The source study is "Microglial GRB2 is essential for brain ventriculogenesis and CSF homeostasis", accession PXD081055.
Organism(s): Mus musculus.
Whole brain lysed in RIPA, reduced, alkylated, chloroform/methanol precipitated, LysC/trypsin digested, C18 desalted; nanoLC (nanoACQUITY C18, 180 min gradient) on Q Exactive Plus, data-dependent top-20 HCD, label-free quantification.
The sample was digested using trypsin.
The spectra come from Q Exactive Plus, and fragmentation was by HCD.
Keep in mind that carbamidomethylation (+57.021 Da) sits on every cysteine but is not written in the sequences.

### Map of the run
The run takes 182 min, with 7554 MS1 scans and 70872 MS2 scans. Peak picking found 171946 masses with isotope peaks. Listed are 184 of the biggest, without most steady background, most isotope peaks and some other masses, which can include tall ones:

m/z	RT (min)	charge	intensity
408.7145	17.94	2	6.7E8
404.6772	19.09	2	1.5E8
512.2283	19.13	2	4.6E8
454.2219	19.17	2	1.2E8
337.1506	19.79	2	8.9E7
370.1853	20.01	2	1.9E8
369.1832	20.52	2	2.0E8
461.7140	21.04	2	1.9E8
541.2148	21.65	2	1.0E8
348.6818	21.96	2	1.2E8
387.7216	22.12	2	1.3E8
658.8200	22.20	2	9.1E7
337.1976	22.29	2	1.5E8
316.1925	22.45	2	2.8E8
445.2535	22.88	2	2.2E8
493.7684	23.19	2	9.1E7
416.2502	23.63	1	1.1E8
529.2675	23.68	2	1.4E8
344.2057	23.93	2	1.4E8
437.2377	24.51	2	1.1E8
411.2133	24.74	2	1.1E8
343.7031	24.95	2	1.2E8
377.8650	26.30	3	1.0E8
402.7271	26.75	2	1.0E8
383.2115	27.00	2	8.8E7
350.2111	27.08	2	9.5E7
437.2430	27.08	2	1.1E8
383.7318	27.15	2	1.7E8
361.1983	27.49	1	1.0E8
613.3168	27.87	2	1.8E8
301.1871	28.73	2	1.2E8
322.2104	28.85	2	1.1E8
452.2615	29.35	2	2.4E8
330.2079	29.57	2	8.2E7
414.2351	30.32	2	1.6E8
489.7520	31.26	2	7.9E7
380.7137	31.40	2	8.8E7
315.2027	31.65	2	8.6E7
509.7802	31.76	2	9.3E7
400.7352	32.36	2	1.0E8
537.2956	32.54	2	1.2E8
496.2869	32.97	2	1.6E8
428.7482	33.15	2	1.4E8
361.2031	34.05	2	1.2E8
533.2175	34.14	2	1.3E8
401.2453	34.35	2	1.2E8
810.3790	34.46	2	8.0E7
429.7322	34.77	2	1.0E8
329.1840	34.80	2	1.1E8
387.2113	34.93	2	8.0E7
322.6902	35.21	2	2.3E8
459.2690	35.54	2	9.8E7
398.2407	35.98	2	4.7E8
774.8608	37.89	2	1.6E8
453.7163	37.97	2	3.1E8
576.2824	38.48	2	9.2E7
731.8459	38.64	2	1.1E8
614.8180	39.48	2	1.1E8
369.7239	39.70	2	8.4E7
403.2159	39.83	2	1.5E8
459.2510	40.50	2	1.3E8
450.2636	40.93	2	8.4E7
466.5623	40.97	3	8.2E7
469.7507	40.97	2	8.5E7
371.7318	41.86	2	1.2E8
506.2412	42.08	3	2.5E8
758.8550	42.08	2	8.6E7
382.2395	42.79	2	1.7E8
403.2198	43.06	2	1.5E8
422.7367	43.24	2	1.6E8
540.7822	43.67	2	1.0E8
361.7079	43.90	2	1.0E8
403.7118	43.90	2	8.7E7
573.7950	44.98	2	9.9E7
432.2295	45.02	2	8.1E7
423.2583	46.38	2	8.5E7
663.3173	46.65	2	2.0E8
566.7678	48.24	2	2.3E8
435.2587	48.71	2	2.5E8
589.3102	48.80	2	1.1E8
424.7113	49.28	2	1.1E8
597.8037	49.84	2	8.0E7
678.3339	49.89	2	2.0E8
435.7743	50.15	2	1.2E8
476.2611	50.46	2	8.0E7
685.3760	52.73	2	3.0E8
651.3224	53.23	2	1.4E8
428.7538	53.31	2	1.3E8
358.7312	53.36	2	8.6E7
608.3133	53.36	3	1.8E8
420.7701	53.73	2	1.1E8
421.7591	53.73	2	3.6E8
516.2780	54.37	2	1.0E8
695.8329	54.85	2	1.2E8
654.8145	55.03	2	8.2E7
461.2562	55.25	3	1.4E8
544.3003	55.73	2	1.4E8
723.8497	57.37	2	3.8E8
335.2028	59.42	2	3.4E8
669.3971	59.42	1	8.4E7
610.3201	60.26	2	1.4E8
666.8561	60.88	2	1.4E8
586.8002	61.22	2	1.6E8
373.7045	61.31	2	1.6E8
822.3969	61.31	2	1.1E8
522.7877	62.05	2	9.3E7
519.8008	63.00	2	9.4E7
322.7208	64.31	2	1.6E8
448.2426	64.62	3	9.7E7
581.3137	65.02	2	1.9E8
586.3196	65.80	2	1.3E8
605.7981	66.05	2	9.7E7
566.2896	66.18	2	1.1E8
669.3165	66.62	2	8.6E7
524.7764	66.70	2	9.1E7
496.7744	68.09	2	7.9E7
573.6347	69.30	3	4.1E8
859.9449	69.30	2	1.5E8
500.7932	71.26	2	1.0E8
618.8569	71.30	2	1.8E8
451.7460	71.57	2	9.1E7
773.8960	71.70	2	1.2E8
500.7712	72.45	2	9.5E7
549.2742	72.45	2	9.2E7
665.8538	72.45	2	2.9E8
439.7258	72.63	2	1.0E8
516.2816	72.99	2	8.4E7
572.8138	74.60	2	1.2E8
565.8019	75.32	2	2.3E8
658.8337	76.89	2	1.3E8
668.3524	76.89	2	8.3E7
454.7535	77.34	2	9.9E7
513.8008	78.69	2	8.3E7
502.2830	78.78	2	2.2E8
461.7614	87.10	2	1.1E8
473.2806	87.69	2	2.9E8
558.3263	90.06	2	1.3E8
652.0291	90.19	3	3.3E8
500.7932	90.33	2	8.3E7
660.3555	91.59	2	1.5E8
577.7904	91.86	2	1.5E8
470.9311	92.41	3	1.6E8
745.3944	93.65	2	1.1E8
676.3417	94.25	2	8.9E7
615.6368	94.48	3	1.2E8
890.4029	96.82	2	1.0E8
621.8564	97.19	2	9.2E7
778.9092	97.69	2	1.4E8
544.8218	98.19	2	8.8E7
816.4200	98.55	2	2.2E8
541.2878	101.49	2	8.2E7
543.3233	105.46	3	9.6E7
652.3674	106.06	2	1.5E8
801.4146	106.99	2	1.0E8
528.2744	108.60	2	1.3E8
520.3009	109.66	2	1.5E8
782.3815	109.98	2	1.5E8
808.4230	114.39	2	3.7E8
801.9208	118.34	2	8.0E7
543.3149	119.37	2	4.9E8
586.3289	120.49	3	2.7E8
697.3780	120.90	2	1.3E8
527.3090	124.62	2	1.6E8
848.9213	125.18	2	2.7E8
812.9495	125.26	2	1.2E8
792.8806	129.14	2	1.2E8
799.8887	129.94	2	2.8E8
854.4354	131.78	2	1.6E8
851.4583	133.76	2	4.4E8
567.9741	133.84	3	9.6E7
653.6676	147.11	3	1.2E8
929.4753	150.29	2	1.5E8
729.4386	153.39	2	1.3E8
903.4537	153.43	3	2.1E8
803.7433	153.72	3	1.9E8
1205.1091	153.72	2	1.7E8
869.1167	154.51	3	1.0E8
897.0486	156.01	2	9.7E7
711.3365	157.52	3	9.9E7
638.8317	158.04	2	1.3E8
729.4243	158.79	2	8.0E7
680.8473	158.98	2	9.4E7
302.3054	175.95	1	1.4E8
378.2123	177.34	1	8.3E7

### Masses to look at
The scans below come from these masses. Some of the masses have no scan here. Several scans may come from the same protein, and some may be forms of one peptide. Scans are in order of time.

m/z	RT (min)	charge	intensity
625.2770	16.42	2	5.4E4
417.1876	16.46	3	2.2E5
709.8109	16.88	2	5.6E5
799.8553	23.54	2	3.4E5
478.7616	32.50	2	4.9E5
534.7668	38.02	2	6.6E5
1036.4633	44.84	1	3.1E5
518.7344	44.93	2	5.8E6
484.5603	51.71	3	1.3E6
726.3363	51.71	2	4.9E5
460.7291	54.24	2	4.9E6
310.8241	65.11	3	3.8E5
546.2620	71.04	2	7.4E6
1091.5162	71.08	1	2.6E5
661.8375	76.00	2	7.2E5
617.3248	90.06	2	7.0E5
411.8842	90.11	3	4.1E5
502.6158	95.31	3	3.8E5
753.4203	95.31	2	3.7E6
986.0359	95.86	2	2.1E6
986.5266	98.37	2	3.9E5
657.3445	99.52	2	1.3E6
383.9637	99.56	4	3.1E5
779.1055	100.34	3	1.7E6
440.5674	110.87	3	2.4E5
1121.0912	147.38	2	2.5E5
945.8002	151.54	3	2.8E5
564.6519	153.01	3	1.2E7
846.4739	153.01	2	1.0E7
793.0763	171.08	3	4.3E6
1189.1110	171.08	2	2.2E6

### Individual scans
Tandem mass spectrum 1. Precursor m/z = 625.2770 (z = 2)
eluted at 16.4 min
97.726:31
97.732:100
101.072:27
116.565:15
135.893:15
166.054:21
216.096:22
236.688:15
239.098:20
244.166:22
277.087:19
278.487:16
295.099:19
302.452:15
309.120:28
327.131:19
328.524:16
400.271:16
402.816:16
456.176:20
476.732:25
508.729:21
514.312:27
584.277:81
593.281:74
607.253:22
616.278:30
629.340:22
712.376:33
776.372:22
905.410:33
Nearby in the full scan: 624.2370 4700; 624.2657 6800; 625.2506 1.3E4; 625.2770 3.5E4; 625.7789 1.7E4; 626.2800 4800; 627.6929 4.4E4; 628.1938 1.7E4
Fragment assignments: 244.166 y2 +PK, 400.271 y3 +R, 514.312 y4 +N, 629.340 y5 +D, 776.372 y6 +M[Oxidation], 905.410 y7 +E, 712.376 y6-64, 508.729 y8-17^2, 327.131 b3-18, 456.176 b4-18, 593.281 precursor-64^2, 616.278 precursor-18^2, 101.072 immonium Q
Peptide candidates: {"ESQEM[Oxidation]DNRPK": "almost certain, 99%"}

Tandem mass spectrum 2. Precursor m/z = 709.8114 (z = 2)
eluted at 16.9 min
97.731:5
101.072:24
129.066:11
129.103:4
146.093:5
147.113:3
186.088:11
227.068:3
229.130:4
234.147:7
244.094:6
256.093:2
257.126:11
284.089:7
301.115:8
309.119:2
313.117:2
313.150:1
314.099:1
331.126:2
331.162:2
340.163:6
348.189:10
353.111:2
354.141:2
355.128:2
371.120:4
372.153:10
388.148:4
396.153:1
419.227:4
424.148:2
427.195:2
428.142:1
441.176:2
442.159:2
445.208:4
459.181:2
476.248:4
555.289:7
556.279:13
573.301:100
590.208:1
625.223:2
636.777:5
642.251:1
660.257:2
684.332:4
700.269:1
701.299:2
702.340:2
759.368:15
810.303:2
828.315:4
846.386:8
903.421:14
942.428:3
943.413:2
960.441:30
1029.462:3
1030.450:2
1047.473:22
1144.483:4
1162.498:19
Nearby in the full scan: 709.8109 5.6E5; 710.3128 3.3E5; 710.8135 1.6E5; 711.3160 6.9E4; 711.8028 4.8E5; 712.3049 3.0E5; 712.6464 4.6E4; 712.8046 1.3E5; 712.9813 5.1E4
Fragment assignments: 147.113 y1 +K, 234.147 y2 +S, 348.189 y3 +N, 419.227 y4 +A, 476.248 y5 +G, 573.301 y6 +P, 702.340 y7 +E, 759.368 y8 +G, 903.421 y10 +GS, 960.441 y11 +G, 1047.473 y12 +S, 1162.498 y13 +D, 129.066 b2 +AG, 257.126 b3 +Q, 372.153 b4 +D, 459.181 b5 +S, 660.257 b8 +GGS, 129.103 y1-18, 331.162 y3-17, 555.289 y6-18, 556.279 y6-17, 684.332 y7-18, 942.428 y11-18, 943.413 y11-17, 1029.462 y12-18, 1030.450 y12-17, 1144.483 y13-18, 636.777 y14-18^2, 354.141 b4-18, 355.128 b4-17, 441.176 b5-18, 442.159 b5-17, 642.251 b8-18, 828.315 b10-18, 101.072 a2, 229.130 a3, 701.299 precursor-17^2, 186.088 internal GQ, 244.094 internal QD, 301.115 internal GQD, 313.117 internal QDS-18, 331.126 internal QDS, 340.163 internal PGAN, 388.148 internal GQDS, 427.195 internal PGANS
Peptide candidates: {"AGQDSGGSGEPGANSK": "almost certain, 99%"}

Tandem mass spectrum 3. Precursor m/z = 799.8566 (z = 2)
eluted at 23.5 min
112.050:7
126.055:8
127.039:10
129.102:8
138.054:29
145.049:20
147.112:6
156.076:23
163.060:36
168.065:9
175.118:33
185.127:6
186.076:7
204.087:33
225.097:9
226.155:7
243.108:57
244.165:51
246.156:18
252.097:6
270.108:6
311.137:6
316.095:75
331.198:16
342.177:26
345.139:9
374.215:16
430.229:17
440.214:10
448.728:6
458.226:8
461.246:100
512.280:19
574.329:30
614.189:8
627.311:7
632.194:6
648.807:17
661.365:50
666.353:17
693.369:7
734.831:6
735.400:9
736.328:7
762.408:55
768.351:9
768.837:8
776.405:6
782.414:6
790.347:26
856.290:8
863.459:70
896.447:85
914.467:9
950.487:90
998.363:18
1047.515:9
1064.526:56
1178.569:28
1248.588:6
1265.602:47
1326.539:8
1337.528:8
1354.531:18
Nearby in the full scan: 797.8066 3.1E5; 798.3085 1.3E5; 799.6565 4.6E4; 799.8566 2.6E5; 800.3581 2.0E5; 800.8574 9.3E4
Fragment assignments: 175.118 y1 +R, 246.156 y2 +A, 374.215 y3 +Q, 461.246 y4 +S, 574.329 y5 +I, 661.365 y6 +S, 762.408 y7 +T, 863.459 y8 +T, 950.487 y9 +S, 1064.526 y10 +N, 1178.569 y11 +N, 1265.602 y12 +S, 1047.515 y10-17, 1248.588 y12-17, 270.108 b3-64, 316.095 b3-18, 632.194 b6-17
Peptide candidates: {"EGM[Oxidation]SNNSTTSISQAR": "almost certain, 99%"}

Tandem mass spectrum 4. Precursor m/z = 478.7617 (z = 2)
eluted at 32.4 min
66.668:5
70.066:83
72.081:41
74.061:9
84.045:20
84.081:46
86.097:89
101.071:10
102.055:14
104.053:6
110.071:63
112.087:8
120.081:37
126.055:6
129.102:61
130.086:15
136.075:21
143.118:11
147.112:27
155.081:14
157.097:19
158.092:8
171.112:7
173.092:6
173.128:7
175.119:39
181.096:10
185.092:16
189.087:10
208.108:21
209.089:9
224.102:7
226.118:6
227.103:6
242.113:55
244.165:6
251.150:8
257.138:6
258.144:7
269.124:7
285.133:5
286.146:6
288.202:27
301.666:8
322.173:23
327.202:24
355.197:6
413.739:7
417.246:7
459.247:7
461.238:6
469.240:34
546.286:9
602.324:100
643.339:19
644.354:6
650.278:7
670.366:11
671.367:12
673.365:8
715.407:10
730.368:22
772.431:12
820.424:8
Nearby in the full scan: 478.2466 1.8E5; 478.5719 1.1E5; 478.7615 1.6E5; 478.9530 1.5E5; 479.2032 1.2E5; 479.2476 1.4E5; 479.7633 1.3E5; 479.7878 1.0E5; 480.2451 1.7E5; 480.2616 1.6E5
Fragment assignments: 175.119 y1 +R, 602.324 y6, 301.666 y6^2, 715.407 y7 +L, 772.431 y8 +G, 185.092 b2 +SP, 242.113 b3 +G, 355.197 b4 +L, 158.092 y1-17, 224.102 b3-18, 157.097 a2, 327.202 a4, 70.066 immonium P, 74.061 immonium T, 86.097 immonium L/I, 112.087 immonium R-17
Peptide candidates: {"SPGLPASTAR": "highly likely, 90%"}

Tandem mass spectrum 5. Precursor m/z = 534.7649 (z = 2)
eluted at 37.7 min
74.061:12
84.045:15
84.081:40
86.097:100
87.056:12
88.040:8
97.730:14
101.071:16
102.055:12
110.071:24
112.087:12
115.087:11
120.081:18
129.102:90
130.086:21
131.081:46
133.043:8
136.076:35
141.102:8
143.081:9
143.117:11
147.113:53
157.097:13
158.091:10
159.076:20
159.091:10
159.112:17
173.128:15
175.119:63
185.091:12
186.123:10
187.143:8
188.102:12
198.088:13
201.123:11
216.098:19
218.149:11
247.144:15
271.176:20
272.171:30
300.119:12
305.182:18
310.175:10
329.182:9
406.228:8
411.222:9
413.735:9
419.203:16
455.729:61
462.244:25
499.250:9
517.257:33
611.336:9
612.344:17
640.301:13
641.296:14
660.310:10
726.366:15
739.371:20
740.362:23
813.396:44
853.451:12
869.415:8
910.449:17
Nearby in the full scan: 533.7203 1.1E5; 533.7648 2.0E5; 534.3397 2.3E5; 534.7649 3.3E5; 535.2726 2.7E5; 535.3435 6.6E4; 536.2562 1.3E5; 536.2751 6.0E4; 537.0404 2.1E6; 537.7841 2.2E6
Fragment assignments: 147.113 y1 +K, 310.175 y2 +Y, 411.222 y3 +T, 611.336 y5 +SL, 726.366 y6 +D, 813.396 y7 +S, 910.449 y8 +P, 455.729 y8^2, 159.076 b2 +SA, 129.102 y1-18, 130.086 y1-17, 131.081 a2, 300.119 internal PSD, 74.061 immonium T, 84.081 immonium K-17, 86.097 immonium L/I, 88.040 immonium D, 136.076 immonium Y
Peptide candidates: {"SAPSDSLTYK": "almost certain, 99%"}

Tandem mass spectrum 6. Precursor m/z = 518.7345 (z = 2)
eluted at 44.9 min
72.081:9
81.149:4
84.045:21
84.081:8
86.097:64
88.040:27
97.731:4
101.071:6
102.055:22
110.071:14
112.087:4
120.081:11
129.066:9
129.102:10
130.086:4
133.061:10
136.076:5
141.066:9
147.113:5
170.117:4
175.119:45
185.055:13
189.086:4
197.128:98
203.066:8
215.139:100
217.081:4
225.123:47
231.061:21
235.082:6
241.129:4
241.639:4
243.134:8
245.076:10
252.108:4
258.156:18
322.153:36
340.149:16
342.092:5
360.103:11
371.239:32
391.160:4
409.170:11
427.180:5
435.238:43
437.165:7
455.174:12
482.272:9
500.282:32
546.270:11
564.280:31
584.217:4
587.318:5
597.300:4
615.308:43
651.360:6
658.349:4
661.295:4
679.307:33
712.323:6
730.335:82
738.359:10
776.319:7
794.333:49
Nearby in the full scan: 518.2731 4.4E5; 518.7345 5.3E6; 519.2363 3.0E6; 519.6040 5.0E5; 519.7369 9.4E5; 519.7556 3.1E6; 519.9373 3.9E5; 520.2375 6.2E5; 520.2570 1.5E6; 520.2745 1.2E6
Fragment assignments: 175.119 y1 +R, 322.153 y2 +M[Oxidation], 435.238 y3 +L, 564.280 y4 +E, 679.307 y5 +D, 794.333 y6 +D, 243.134 b2 +EL, 258.156 y2-64, 371.239 y3-64, 500.282 y4-64, 546.270 y4-18, 615.308 y5-64, 661.295 y5-18, 730.335 y6-64, 776.319 y6-18, 225.123 b2-18, 340.149 b3-18, 455.174 b4-18, 584.217 b5-18, 102.055 a1, 215.139 a2, 203.066 internal DD-28, 217.081 internal DE-28, 231.061 internal DD, 245.076 internal DE, 342.092 internal DDE-18, 360.103 internal DDE, 84.045 immonium E-18, 86.097 immonium L/I, 88.040 immonium D, 112.087 immonium R-17
Peptide candidates: {"ELDDELM[Oxidation]R": "almost certain, 99%"}

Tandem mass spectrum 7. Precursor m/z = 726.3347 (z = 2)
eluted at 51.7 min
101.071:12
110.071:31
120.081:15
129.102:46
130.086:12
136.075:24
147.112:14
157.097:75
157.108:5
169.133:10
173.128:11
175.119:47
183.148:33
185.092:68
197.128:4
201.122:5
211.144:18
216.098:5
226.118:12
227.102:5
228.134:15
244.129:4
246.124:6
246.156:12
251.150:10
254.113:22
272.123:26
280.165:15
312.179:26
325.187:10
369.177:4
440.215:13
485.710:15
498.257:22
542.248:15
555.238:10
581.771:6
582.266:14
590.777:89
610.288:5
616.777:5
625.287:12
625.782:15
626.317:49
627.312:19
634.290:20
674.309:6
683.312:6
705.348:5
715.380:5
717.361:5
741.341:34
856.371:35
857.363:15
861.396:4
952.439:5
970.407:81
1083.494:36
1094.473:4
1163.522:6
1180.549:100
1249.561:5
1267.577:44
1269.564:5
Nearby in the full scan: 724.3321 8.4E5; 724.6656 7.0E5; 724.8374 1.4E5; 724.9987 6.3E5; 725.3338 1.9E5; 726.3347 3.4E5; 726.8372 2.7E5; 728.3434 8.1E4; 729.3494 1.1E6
Fragment assignments: 175.119 y1 +R, 312.179 y2 +H, 498.257 y3 +W, 626.317 y4 +Q, 741.341 y5 +D, 856.371 y6 +D, 970.407 y7 +N, 485.710 y7^2, 1083.494 y8 +L, 542.248 y8^2, 1180.549 y9 +P, 590.777 y9^2, 1267.577 y10 +S, 634.290 y10^2, 185.092 b2 +SP, 272.123 b3 +S, 369.177 b4 +P, 157.108 y1-18, 1163.522 y9-17, 581.771 y9-18^2, 582.266 y9-17^2, 1249.561 y10-18, 625.287 y10-18^2, 625.782 y10-17^2, 674.309 y11-17^2, 254.113 b3-18, 157.097 a2, 244.129 a3, 183.148 internal PL-28, 211.144 internal PL, 228.134 internal LN, 325.187 internal PLN, 440.215 internal PLND, 555.238 internal PLNDD, 101.071 immonium Q, 110.071 immonium H
Peptide candidates: {"SPSPLNDDQWHR": "almost certain, 99%"}

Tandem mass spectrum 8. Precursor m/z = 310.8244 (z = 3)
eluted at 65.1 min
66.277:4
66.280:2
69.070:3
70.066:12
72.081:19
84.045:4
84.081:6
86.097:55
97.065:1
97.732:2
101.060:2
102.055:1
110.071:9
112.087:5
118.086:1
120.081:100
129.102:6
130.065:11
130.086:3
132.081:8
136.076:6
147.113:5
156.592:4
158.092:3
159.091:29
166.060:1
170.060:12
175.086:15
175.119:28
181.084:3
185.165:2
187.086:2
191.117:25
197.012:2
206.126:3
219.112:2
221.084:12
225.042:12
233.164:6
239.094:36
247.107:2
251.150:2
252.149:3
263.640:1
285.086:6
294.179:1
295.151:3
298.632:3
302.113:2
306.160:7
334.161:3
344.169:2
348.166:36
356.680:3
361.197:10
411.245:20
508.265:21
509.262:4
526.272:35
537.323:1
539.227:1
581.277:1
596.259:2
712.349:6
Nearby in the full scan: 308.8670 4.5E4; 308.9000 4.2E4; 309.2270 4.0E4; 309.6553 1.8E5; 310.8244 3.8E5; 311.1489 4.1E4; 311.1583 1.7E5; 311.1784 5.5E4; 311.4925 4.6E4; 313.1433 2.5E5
Fragment assignments: -
Peptide candidates: no reliable match

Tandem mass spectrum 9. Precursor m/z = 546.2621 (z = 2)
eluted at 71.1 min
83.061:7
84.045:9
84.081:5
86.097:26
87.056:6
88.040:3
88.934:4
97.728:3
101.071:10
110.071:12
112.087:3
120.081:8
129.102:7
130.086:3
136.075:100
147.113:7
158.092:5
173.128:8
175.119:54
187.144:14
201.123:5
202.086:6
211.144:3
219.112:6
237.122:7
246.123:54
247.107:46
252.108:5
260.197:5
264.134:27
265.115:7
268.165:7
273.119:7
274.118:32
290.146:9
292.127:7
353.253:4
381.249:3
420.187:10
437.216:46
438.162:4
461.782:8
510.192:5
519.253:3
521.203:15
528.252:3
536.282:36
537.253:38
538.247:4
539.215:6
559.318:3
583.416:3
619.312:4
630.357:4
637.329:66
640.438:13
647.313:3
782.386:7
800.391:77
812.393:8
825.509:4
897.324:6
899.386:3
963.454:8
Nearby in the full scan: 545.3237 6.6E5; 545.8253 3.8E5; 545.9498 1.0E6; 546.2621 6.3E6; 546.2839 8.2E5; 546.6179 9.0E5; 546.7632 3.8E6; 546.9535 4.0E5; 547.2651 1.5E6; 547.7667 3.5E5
Fragment assignments: 175.119 y1 +R, 290.146 y2 +D, 437.216 y3 +F, 536.282 y4 +V, 637.329 y5 +T, 800.391 y6 +Y, 963.454 y7 +Y, 292.127 b2 +QY, 158.092 y1-17, 273.119 y2-17, 420.187 y3-17, 519.253 y4-17, 619.312 y5-18, 782.386 y6-18, 274.118 b2-18, 438.162 b3-17, 539.215 b4-17, 899.386 b7-18, 101.071 a1, 264.134 a2, 537.253 precursor-18^2, 173.128 internal TV-28, 201.123 internal TV, 84.045 immonium Q-17, 88.040 immonium D, 112.087 immonium R-17, 120.081 immonium F, 136.075 immonium Y
Peptide candidates: {"QYYTVFDR": "almost certain, 99%"}

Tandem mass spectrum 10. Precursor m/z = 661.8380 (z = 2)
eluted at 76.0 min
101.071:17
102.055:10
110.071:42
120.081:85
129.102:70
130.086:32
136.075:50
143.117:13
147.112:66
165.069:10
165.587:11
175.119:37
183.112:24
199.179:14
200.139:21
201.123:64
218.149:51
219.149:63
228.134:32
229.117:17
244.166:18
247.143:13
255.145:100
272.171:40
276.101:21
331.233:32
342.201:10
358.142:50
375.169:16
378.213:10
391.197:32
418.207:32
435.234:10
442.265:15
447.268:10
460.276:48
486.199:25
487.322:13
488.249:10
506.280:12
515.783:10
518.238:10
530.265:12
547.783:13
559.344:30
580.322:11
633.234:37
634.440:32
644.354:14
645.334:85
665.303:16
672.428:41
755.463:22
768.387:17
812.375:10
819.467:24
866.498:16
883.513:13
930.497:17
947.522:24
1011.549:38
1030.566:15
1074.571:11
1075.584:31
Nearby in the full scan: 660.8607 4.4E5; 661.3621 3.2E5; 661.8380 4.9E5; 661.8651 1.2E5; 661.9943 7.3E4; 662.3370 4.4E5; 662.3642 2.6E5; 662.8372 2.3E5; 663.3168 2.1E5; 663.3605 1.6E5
Fragment assignments: 147.112 y1 +K, 218.149 y2 +A, 331.233 y3 +L, 460.276 y4 +E, 559.344 y5 +V, 672.428 y6 +L, 819.467 y7 +M[Oxidation], 947.522 y8 +Q, 547.783 y9^2 +M[Oxidation], 229.117 b2 +EV, 129.102 y1-18, 130.086 y1-17, 200.139 y2-18, 442.265 y4-18, 755.463 y7-64, 930.497 y8-17, 515.783 y9-64^2, 358.142 b3-18, 486.199 b4-18, 633.234 b5-18, 102.055 a1, 201.123 a2, 342.201 internal LVE, 375.169 internal VM[Oxidation]Q, 101.071 immonium Q
Peptide candidates: {"EVM[Oxidation]QM[Oxidation]LVELAK": "almost certain, 99%"}

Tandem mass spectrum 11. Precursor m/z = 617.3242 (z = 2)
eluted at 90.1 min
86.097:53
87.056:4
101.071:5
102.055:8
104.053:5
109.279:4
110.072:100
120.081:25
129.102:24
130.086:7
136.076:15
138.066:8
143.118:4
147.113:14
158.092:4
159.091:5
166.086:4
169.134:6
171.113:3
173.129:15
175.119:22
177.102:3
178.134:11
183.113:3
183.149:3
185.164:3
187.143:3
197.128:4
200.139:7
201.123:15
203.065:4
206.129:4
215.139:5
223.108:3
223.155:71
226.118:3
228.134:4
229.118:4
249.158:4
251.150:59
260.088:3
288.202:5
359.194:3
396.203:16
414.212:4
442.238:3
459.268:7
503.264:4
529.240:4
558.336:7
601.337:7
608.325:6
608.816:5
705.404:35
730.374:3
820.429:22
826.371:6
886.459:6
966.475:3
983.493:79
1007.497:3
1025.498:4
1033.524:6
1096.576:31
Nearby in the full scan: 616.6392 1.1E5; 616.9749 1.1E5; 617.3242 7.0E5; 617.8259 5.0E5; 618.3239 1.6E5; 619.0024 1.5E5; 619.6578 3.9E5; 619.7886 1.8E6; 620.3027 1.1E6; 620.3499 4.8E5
Fragment assignments: 175.119 y1 +R, 288.202 y2 +I, 459.268 y4 +GN, 558.336 y5 +V, 705.404 y6 +F, 820.429 y7 +D, 983.493 y8 +Y, 1096.576 y9 +L, 251.150 b2 +HL, 414.212 b3 +Y, 529.240 b4 +D, 158.092 y1-17, 442.238 y4-17, 966.475 y8-17, 396.203 b3-18, 223.155 a2, 200.139 internal NI-28, 228.134 internal NI, 86.097 immonium L/I, 87.056 immonium N, 110.072 immonium H, 120.081 immonium F, 136.076 immonium Y
Peptide candidates: {"HLYDFVGNIR": "almost certain, 99%"}

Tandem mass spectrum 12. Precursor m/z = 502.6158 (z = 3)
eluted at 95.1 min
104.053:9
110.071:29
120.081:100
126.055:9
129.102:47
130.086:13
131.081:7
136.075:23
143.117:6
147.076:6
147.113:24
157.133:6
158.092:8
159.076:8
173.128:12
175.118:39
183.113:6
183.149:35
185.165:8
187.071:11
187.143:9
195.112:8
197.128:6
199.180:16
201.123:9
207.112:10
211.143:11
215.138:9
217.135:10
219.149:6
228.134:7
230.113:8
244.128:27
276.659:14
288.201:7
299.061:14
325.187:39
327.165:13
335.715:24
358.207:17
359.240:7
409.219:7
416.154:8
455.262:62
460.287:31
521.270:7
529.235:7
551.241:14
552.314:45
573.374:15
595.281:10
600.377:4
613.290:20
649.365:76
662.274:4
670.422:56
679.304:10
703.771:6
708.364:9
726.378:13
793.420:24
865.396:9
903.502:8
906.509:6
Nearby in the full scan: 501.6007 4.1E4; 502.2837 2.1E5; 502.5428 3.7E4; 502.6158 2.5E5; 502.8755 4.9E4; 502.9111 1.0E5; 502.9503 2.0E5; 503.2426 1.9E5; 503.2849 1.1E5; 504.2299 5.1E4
Fragment assignments: 147.113 y1 +K, 131.081 y3^2 +GG, 358.207 y4 +P, 455.262 y5 +P, 228.134 y5^2, 552.314 y6 +P, 276.659 y6^2, 649.365 y7 +P, 325.187 y7^2, 159.076 b2 +AS, 129.102 y1-18, 130.086 y1-17, 244.128 y3-17, 613.290 b8-18, 726.378 b9-18
Peptide candidates: {"ASGTGGLSLLPPPPGGK": "highly likely, 90%"}

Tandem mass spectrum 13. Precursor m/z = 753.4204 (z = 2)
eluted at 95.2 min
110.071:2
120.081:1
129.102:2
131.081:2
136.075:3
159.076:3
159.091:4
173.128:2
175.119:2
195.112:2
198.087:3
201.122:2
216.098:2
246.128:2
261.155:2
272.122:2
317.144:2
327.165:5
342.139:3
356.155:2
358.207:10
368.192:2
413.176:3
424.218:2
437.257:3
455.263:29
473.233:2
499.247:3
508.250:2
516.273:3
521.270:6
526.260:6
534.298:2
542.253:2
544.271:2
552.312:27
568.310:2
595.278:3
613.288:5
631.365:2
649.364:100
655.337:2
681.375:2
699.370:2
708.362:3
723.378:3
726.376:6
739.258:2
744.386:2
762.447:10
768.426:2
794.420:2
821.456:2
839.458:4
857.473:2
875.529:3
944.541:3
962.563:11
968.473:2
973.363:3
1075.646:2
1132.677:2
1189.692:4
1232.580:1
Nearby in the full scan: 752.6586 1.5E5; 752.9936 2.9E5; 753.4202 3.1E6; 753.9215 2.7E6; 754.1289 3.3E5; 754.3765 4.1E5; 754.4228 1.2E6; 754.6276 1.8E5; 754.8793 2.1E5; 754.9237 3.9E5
The same neutral mass as scan 12, at another charge and at about the same time. Recurring here: that scan's b2, y4, y5, y6 and y7.
Fragment assignments: 261.155 y3 +GGK, 358.207 y4 +P, 455.263 y5 +P, 552.312 y6 +P, 649.364 y7 +P, 762.447 y8 +L, 875.529 y9 +L, 962.563 y10 +S, 1075.646 y11 +L, 1132.677 y12 +G, 1189.692 y13 +G, 159.076 b2 +AS, 216.098 b3 +G, 317.144 b4 +T, 544.271 b7 +GGL, 744.386 b9 +SL, 857.473 b10 +L, 129.102 y1-18, 198.087 b3-18, 356.155 b5-18, 413.176 b6-18, 526.260 b7-18, 613.288 b8-18, 726.376 b9-18, 839.458 b10-18, 131.081 a2, 516.273 a7, 173.128 internal LS-28, 195.112 internal PP, 201.122 internal LS
Peptide candidates: {"ASGTGGLSLLPPPPGGK": "almost certain, 99%"}

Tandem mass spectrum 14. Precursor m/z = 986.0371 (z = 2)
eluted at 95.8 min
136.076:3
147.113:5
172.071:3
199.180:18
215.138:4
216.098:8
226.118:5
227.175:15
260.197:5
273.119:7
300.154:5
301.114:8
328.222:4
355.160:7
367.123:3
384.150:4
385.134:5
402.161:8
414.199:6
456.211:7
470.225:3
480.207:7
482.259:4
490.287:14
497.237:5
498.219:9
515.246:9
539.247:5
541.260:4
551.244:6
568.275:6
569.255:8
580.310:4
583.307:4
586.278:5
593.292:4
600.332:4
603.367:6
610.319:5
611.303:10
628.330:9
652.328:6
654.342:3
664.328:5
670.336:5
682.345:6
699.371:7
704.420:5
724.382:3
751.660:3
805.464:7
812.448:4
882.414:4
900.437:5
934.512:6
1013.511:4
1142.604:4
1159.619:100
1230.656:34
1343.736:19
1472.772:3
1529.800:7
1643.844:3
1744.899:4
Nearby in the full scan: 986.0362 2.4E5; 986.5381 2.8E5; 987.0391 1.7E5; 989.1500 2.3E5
Fragment assignments: 147.113 y1 +K, 260.197 y2 +I, 490.287 y4 +TE, 603.367 y5 +I, 704.420 y6 +T, 805.464 y7 +T, 934.512 y8 +E, 1159.619 y10 +PQ, 580.310 y10^2, 1230.656 y11 +A, 1343.736 y12 +L, 1472.772 y13 +E, 1529.800 y14 +G, 1643.844 y15 +N, 1744.899 y16 +T, 227.175 b2 +II, 328.222 b3 +T, 628.330 b6 +NGE, 812.448 b8 +LA, 1142.604 y10-17, 482.259 b5-17, 610.319 b6-18, 611.303 b6-17, 724.382 b7-17, 199.180 a2, 600.332 a6, 172.071 internal NG, 215.138 internal IT, 216.098 internal TN, 226.118 internal PQ, 273.119 internal TNG, 300.154 internal GEL, 301.114 internal NGE, 355.160 internal PQE, 402.161 internal TNGE, 414.199 internal NGEL, 456.211 internal PQET, 670.336 internal PQETTI
Peptide candidates: {"IITNGELAPQETTITEIK": "almost certain, 99%"}

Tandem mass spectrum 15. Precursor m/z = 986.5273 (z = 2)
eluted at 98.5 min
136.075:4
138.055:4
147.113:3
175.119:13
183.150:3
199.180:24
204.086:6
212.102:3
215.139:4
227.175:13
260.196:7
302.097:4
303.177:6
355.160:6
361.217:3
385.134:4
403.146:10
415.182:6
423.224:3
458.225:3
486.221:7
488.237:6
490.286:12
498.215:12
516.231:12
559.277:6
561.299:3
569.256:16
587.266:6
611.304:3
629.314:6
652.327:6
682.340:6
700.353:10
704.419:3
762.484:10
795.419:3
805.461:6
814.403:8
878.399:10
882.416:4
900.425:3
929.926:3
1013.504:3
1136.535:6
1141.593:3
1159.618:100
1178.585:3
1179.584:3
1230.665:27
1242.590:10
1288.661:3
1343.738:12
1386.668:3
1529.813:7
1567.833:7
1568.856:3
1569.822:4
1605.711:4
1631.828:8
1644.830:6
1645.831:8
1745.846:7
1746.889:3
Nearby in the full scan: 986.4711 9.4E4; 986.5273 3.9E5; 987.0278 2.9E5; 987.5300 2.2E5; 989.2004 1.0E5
Compared with scan 14, this peptide measures about 0.98 Da heavier. Recurring here: scan 14's y2, y4, y6, y7, y10, y11, y12 and y14. Shifted by that mass: scan 14's b6 to 629.314, y15 to 1644.830.
Fragment assignments: 147.113 y1 +K, 260.196 y2 +I, 490.286 y4 +TE, 704.419 y6 +TI, 805.461 y7 +T, 1159.618 y10 +PQE, 1230.665 y11 +A, 1343.738 y12 +L, 1529.813 y14 +GE, 1644.830 y15 +N[Deamidated], 227.175 b2 +II, 629.314 b6, 1141.593 y10-18, 814.403 y15-17^2, 611.304 b6-18, 795.419 b8-18, 199.180 a2, 215.139 internal IT, 302.097 internal N[Deamidated]GE, 355.160 internal PQE, 403.146 internal TN[Deamidated]GE, 415.182 internal N[Deamidated]GEL, 1645.831 y15 iso1
Peptide candidates: {"IITN[Deamidated]GELAPQETTITEIK": "almost certain, 99%"}

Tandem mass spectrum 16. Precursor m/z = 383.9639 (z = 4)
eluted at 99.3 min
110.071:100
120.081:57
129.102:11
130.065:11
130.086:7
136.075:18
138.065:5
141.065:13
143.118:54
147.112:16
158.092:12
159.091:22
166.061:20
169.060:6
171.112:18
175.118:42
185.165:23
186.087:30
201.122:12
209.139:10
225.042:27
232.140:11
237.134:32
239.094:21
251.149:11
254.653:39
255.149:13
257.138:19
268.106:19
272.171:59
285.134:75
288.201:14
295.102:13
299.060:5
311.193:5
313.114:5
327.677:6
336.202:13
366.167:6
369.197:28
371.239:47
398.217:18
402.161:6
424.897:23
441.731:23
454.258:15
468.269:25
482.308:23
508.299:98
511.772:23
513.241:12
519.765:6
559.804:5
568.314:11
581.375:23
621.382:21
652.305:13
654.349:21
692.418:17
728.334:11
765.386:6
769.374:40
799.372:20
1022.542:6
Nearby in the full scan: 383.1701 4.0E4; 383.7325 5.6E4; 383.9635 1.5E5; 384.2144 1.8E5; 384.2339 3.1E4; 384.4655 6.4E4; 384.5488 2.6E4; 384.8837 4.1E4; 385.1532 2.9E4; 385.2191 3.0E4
Fragment assignments: 175.118 y1 +R, 272.171 y2 +P, 371.239 y3 +V, 508.299 y4 +H, 254.653 y4^2, 621.382 y5 +L, 311.193 y5^2, 692.418 y6 +A, 454.258 y8^2 +TN, 1022.542 y9 +D, 511.772 y9^2, 568.314 y10^2 +I, 424.897 y11^3 +H, 398.217 b3 +IFH, 158.092 y1-17, 559.804 y10-17^2, 186.087 internal NA, 209.139 internal HV-28, 237.134 internal HV, 251.149 internal HI, 257.138 internal FH-28, 285.134 internal FH, 402.161 internal DTNA, 513.241 internal FHID, 110.071 immonium H, 120.081 immonium F
Peptide candidates: {"IFHIDTNALHVPR": "almost certain, 99%"}

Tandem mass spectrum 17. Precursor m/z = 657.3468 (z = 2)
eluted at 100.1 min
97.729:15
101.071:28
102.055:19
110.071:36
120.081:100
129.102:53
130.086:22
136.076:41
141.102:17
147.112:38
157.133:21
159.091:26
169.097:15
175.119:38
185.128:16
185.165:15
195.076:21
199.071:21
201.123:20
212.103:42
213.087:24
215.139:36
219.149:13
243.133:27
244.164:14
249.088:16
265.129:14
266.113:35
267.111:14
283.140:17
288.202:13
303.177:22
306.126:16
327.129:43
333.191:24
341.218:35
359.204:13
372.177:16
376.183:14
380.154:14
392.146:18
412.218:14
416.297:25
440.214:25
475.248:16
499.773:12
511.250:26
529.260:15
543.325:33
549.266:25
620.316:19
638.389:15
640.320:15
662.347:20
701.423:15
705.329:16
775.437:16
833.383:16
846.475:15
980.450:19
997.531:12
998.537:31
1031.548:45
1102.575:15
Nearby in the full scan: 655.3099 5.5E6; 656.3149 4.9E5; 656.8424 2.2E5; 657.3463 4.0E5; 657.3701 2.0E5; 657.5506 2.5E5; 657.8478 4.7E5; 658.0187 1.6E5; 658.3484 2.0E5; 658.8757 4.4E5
Fragment assignments: 147.112 y1 +K, 333.191 y2 +W, 549.266 y4 +SE, 662.347 y5 +L, 775.437 y6 +L, 846.475 y7 +A, 1031.548 y10 +GGA, 212.103 b2 +NP, 283.140 b3 +A, 129.102 y1-18, 130.086 y1-17, 195.076 b2-17, 265.129 b3-18, 266.113 b3-17, 380.154 b5-17, 102.055 immonium E, 159.091 immonium W
Peptide candidates: {"NPAGGAALLSEWK": "almost certain, 99%"}

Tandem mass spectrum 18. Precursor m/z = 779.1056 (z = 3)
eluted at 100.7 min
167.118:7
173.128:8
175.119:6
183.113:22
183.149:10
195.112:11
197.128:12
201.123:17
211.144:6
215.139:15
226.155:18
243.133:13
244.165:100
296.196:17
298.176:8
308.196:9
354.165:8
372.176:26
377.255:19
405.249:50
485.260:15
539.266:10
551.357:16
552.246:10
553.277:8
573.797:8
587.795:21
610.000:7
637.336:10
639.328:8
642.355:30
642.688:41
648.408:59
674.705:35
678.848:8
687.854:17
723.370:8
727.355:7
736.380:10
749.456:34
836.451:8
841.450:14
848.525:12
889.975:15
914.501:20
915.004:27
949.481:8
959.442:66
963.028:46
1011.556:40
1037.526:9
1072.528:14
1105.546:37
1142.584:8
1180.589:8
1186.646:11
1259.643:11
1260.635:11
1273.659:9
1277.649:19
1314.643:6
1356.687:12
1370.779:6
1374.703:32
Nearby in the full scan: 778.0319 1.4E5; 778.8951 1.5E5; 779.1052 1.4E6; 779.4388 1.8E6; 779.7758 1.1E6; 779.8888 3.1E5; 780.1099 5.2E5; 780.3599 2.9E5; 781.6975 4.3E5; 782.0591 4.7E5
Fragment assignments: 244.165 y2 +PK, 551.357 y5 +PPI, 648.408 y6 +P, 749.456 y7 +T, 848.525 y8 +V, 1370.779 y13, 914.501 y18^2, 963.028 y19^2 +P, 1011.556 y20^2 +P, 674.705 y20^3, 201.123 b2 +VT, 226.155 y2-18, 183.113 b2-18, 296.196 b3-18, 173.128 a2, 298.176 internal VTP, 308.196 internal IPP, 405.249 internal IPPP, 915.004 y18^2 iso1
Peptide candidates: {"VTIPPPSSSVAISNHVTPPPIPK": "almost certain, 99%"}

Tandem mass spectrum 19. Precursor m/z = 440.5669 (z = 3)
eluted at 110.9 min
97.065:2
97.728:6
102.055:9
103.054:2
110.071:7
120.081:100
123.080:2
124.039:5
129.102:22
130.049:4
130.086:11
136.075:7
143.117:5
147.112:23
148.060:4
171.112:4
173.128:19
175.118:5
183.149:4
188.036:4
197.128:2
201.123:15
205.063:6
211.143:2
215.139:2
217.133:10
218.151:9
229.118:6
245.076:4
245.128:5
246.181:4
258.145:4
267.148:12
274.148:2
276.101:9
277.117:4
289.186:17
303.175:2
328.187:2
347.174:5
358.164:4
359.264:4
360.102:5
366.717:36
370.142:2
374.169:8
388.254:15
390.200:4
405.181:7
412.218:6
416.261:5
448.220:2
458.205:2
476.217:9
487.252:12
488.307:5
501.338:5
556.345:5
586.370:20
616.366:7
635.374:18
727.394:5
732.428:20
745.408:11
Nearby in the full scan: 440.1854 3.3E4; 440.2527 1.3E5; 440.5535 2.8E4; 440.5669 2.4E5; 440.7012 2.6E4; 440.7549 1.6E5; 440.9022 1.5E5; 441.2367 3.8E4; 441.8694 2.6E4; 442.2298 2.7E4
Fragment assignments: 147.112 y1 +K, 218.151 y2 +A, 289.186 y3 +A, 388.254 y4 +V, 501.338 y5 +L, 616.366 y6 +D, 745.408 y7 +E, 201.123 b2 +SL, 258.145 b3 +G, 405.181 b4 +M[Oxidation], 476.217 b5 +A, 129.102 y1-18, 130.086 y1-17, 727.394 y7-18, 412.218 b5-64, 458.205 b5-18, 173.128 a2, 448.220 a5, 276.101 internal GM[Oxidation]A, 328.187 internal DLV, 102.055 immonium E
Peptide candidates: {"SLGM[Oxidation]AVEDLVAAK": "almost certain, 99%"}

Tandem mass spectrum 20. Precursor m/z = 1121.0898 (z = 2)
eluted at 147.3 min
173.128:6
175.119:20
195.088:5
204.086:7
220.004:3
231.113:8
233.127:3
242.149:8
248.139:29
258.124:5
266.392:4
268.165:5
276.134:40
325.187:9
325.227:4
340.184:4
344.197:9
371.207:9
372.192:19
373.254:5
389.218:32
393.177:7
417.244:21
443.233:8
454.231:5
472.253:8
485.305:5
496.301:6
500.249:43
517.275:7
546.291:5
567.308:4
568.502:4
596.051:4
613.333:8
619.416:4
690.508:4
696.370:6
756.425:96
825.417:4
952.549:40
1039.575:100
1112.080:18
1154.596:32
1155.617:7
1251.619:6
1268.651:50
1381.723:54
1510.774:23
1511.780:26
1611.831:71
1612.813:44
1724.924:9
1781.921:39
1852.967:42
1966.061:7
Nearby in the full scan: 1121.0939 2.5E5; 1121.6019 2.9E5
Fragment assignments: 175.119 y1 +R, 417.244 y3 +LE, 546.291 y4 +E, 756.425 y6 +PL, 952.549 y8 +PV, 1039.575 y9 +S, 1154.596 y10 +D, 1268.651 y11 +N, 1381.723 y12 +L, 1510.774 y13 +E, 1611.831 y14 +T, 1724.924 y15 +L, 1781.921 y16 +G, 1852.967 y17 +A, 1966.061 y18 +I, 276.134 b2 +QF, 389.218 b3 +I, 517.275 b5 +AG, 1251.619 y11-17, 258.124 b2-18, 371.207 b3-18, 372.192 b3-17, 443.233 b4-17, 500.249 b5-17, 613.333 b6-17, 248.139 a2, 1112.080 precursor-18^2, 242.149 internal IAG, 340.184 internal PLE, 1511.780 y13 iso1
Peptide candidates: {"QFIAGLTELNDSPVPLELER": "almost certain, 99%"}

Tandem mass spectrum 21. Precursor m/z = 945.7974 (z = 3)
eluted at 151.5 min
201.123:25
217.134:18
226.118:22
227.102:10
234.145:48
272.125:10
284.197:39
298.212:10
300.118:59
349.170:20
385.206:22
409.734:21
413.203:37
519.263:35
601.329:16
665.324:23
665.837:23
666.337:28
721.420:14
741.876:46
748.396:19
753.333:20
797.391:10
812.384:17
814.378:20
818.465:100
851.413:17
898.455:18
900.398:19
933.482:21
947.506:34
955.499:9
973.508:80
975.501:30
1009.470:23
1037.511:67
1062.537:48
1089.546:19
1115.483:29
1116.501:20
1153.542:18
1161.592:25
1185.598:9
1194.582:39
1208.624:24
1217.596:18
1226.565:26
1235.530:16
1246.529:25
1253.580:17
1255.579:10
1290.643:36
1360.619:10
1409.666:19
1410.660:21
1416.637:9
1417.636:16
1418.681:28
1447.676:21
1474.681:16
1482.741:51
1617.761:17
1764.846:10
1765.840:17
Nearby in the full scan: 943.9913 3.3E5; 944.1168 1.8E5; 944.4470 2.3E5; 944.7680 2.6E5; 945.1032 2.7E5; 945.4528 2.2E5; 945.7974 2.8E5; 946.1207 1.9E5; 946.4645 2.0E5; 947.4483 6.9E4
Fragment assignments: 234.145 y2 +SK, 349.170 y3 +D, 818.465 y8, 409.734 y8^2, 933.482 y9 +D, 1217.596 y11 +FH, 1009.470 y18^2, 1226.565 y22^2, 284.197 b3 +GLI, 1447.676 b13, 1617.761 b15 +AV, 1764.846 b16 +F, 601.329 y6-17, 1185.598 b11-18, 385.206 internal VAVD, 1765.840 b16 iso1
Peptide candidates: {"GLIVTFDADRDEDAVFHDISVAVDSK at M+1": "about even, 40%", "other": "about even, 60%"}

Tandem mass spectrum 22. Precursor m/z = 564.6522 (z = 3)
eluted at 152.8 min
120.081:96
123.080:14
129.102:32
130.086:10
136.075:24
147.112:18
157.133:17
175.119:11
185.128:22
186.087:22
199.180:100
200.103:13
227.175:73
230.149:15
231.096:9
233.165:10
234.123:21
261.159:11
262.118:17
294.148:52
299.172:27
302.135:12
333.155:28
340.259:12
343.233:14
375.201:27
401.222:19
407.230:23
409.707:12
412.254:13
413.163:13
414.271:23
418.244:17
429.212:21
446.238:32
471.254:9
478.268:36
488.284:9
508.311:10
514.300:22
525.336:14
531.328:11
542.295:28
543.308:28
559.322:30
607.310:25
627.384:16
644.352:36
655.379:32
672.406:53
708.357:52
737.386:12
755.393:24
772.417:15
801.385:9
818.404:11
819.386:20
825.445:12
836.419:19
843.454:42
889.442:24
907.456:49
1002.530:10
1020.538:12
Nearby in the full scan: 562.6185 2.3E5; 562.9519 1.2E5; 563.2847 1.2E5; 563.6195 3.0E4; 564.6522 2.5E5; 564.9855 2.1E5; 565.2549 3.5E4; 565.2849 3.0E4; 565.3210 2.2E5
Fragment assignments: 147.112 y1 +K, 294.148 y2 +M[Oxidation], 407.230 y3 +L, 478.268 y4 +A, 607.310 y5 +E, 708.357 y6 +T, 836.419 y7 +Q, 907.456 y8 +A, 1020.538 y9 +L, 227.175 b2 +IL, 340.259 b3 +L, 525.336 b5 +AN, 672.406 b6 +F, 129.102 y1-18, 130.086 y1-17, 230.149 y2-64, 343.233 y3-64, 414.271 y4-64, 543.308 y5-64, 772.417 y7-64, 818.404 y7-18, 819.386 y7-17, 409.707 y7-18^2, 843.454 y8-64, 889.442 y8-18, 1002.530 y9-18, 508.311 b5-17, 655.379 b6-17, 199.180 a2, 157.133 internal LA-28, 185.128 internal LA, 186.087 internal AN, 200.103 internal AQ, 231.096 internal TE, 233.165 internal FL-28, 234.123 internal NF-28, 261.159 internal FL, 262.118 internal NF, 299.172 internal LAN, 302.135 internal TEA, 333.155 internal ANF, 375.201 internal NFL, 412.254 internal LLAN, 446.238 internal LANF, 120.081 immonium F
Peptide candidates: {"ILLANFLAQTEALM[Oxidation]K": "almost certain, 99%"}

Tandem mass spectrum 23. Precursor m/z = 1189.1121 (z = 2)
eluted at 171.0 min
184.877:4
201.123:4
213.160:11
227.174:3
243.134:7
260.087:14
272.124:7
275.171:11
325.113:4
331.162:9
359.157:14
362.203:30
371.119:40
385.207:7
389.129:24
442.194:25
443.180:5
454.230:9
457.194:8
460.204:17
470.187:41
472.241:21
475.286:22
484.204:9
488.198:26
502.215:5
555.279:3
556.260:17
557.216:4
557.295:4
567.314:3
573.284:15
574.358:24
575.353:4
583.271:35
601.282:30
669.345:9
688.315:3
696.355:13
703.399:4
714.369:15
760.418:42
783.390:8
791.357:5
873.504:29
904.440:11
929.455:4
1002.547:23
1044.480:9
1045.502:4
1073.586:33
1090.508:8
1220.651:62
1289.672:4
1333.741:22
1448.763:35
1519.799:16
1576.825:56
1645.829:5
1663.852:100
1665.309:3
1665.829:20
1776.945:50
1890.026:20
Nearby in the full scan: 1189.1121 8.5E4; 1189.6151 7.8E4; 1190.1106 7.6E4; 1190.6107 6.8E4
Fragment assignments: 275.171 y3 +GAK, 362.203 y4 +S, 475.286 y5 +I, 574.358 y6 +V, 703.399 y7 +E, 760.418 y8 +G, 873.504 y9 +L, 1002.547 y10 +E, 1073.586 y11 +A, 1220.651 y12 +F, 1333.741 y13 +I, 1448.763 y14 +D, 1519.799 y15 +A, 1576.825 y16 +G, 1663.852 y17 +S, 1776.945 y18 +L, 1890.026 y19 +L, 389.129 b4, 488.198 b5 +V, 601.282 b6 +L, 714.369 b7 +L, 929.455 b10 +SGA, 1044.480 b11 +D, 201.123 y2-17, 1645.829 y17-18, 371.119 b4-18, 470.187 b5-18, 583.271 b6-18, 696.355 b7-18, 783.390 b8-18, 460.204 a5, 573.284 a6, 213.160 internal VL, 227.174 internal LL, 243.134 internal EL, 260.087 internal SGD, 272.124 internal GDV, 359.157 internal SGDV, 385.207 internal GDVL
Peptide candidates: {"ESGDVLLSGADIFAELGEVISGAK": "almost certain, 99%"}

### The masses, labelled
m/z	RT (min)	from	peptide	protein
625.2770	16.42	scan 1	ESQEM[Oxidation]DNRPK	Necap1
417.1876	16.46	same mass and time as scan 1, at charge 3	ESQEM[Oxidation]DNRPK	Necap1
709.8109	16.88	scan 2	AGQDSGGSGEPGANSK	Smpd3
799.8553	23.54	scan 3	EGM[Oxidation]SNNSTTSISQAR	Gng4
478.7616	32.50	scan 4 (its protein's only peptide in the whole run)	SPGLPASTAR	Ttbk1 (rests on one peptide)
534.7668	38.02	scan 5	SAPSDSLTYK	Rab3gap1
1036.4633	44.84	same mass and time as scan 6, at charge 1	ELDDELM[Oxidation]R	Crym
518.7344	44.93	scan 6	ELDDELM[Oxidation]R	Crym
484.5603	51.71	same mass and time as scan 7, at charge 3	SPSPLNDDQWHR	Cntnap2
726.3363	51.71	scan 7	SPSPLNDDQWHR	Cntnap2
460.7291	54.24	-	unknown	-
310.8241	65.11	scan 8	unknown	-
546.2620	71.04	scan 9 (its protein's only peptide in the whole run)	QYYTVFDR	PGA of Sus scrofa, a contaminant (rests on one peptide)
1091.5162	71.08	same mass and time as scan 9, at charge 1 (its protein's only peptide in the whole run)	QYYTVFDR	PGA of Sus scrofa, a contaminant (rests on one peptide)
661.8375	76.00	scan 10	EVM[Oxidation]QM[Oxidation]LVELAK	Gpi
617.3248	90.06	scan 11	HLYDFVGNIR	Atp8a1
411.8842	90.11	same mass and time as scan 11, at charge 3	HLYDFVGNIR	Atp8a1
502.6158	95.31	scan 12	ASGTGGLSLLPPPPGGK	Necap1
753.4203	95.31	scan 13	ASGTGGLSLLPPPPGGK	Necap1
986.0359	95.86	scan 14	IITNGELAPQETTITEIK	Ak5
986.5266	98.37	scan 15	IITN[Deamidated]GELAPQETTITEIK	Ak5
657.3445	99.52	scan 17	NPAGGAALLSEWK	Smpd3
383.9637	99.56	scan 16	IFHIDTNALHVPR	Actl6b
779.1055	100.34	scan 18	VTIPPPSSSVAISNHVTPPPIPK	Necap1
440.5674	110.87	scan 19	SLGM[Oxidation]AVEDLVAAK	Crym
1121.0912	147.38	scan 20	QFIAGLTELNDSPVPLELER	Stxbp5l (or a close relative)
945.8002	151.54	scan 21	GLIVTFDADRDEDAVFHDISVAVDSK at M+1 (only a guess)	Ak5, if the peptide is right
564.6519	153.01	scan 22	ILLANFLAQTEALM[Oxidation]K	Gpi
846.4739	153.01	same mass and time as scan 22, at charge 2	ILLANFLAQTEALM[Oxidation]K	Gpi
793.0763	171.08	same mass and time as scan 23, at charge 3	ESGDVLLSGADIFAELGEVISGAK	Crym
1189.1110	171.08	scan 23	ESGDVLLSGADIFAELGEVISGAK	Crym

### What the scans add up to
- Scans 1, 12, 13 and 18: 3 peptides of Adaptin ear-binding coat-associated protein 1 (Necap1, Q9CR95). These scans cover residues 139-148 and 178-217 of its 275 residues.
- Scans 2 and 17: 2 peptides of Sphingomyelin phosphodiesterase 3 (Smpd3, Q9JJY3). These scans cover residues 104-116 and 305-320 of its 655 residues.
- Scans 6, 19 and 23: 3 peptides of Ketimine reductase mu-crystallin (Crym, O54983). These scans cover residues 234-241, 256-279 and 291-303 of its 313 residues.
- Scans 10 and 22: 2 peptides of Glucose-6-phosphate isomerase (Gpi, P06745). These scans cover residues 63-73 and 424-438 of its 558 residues.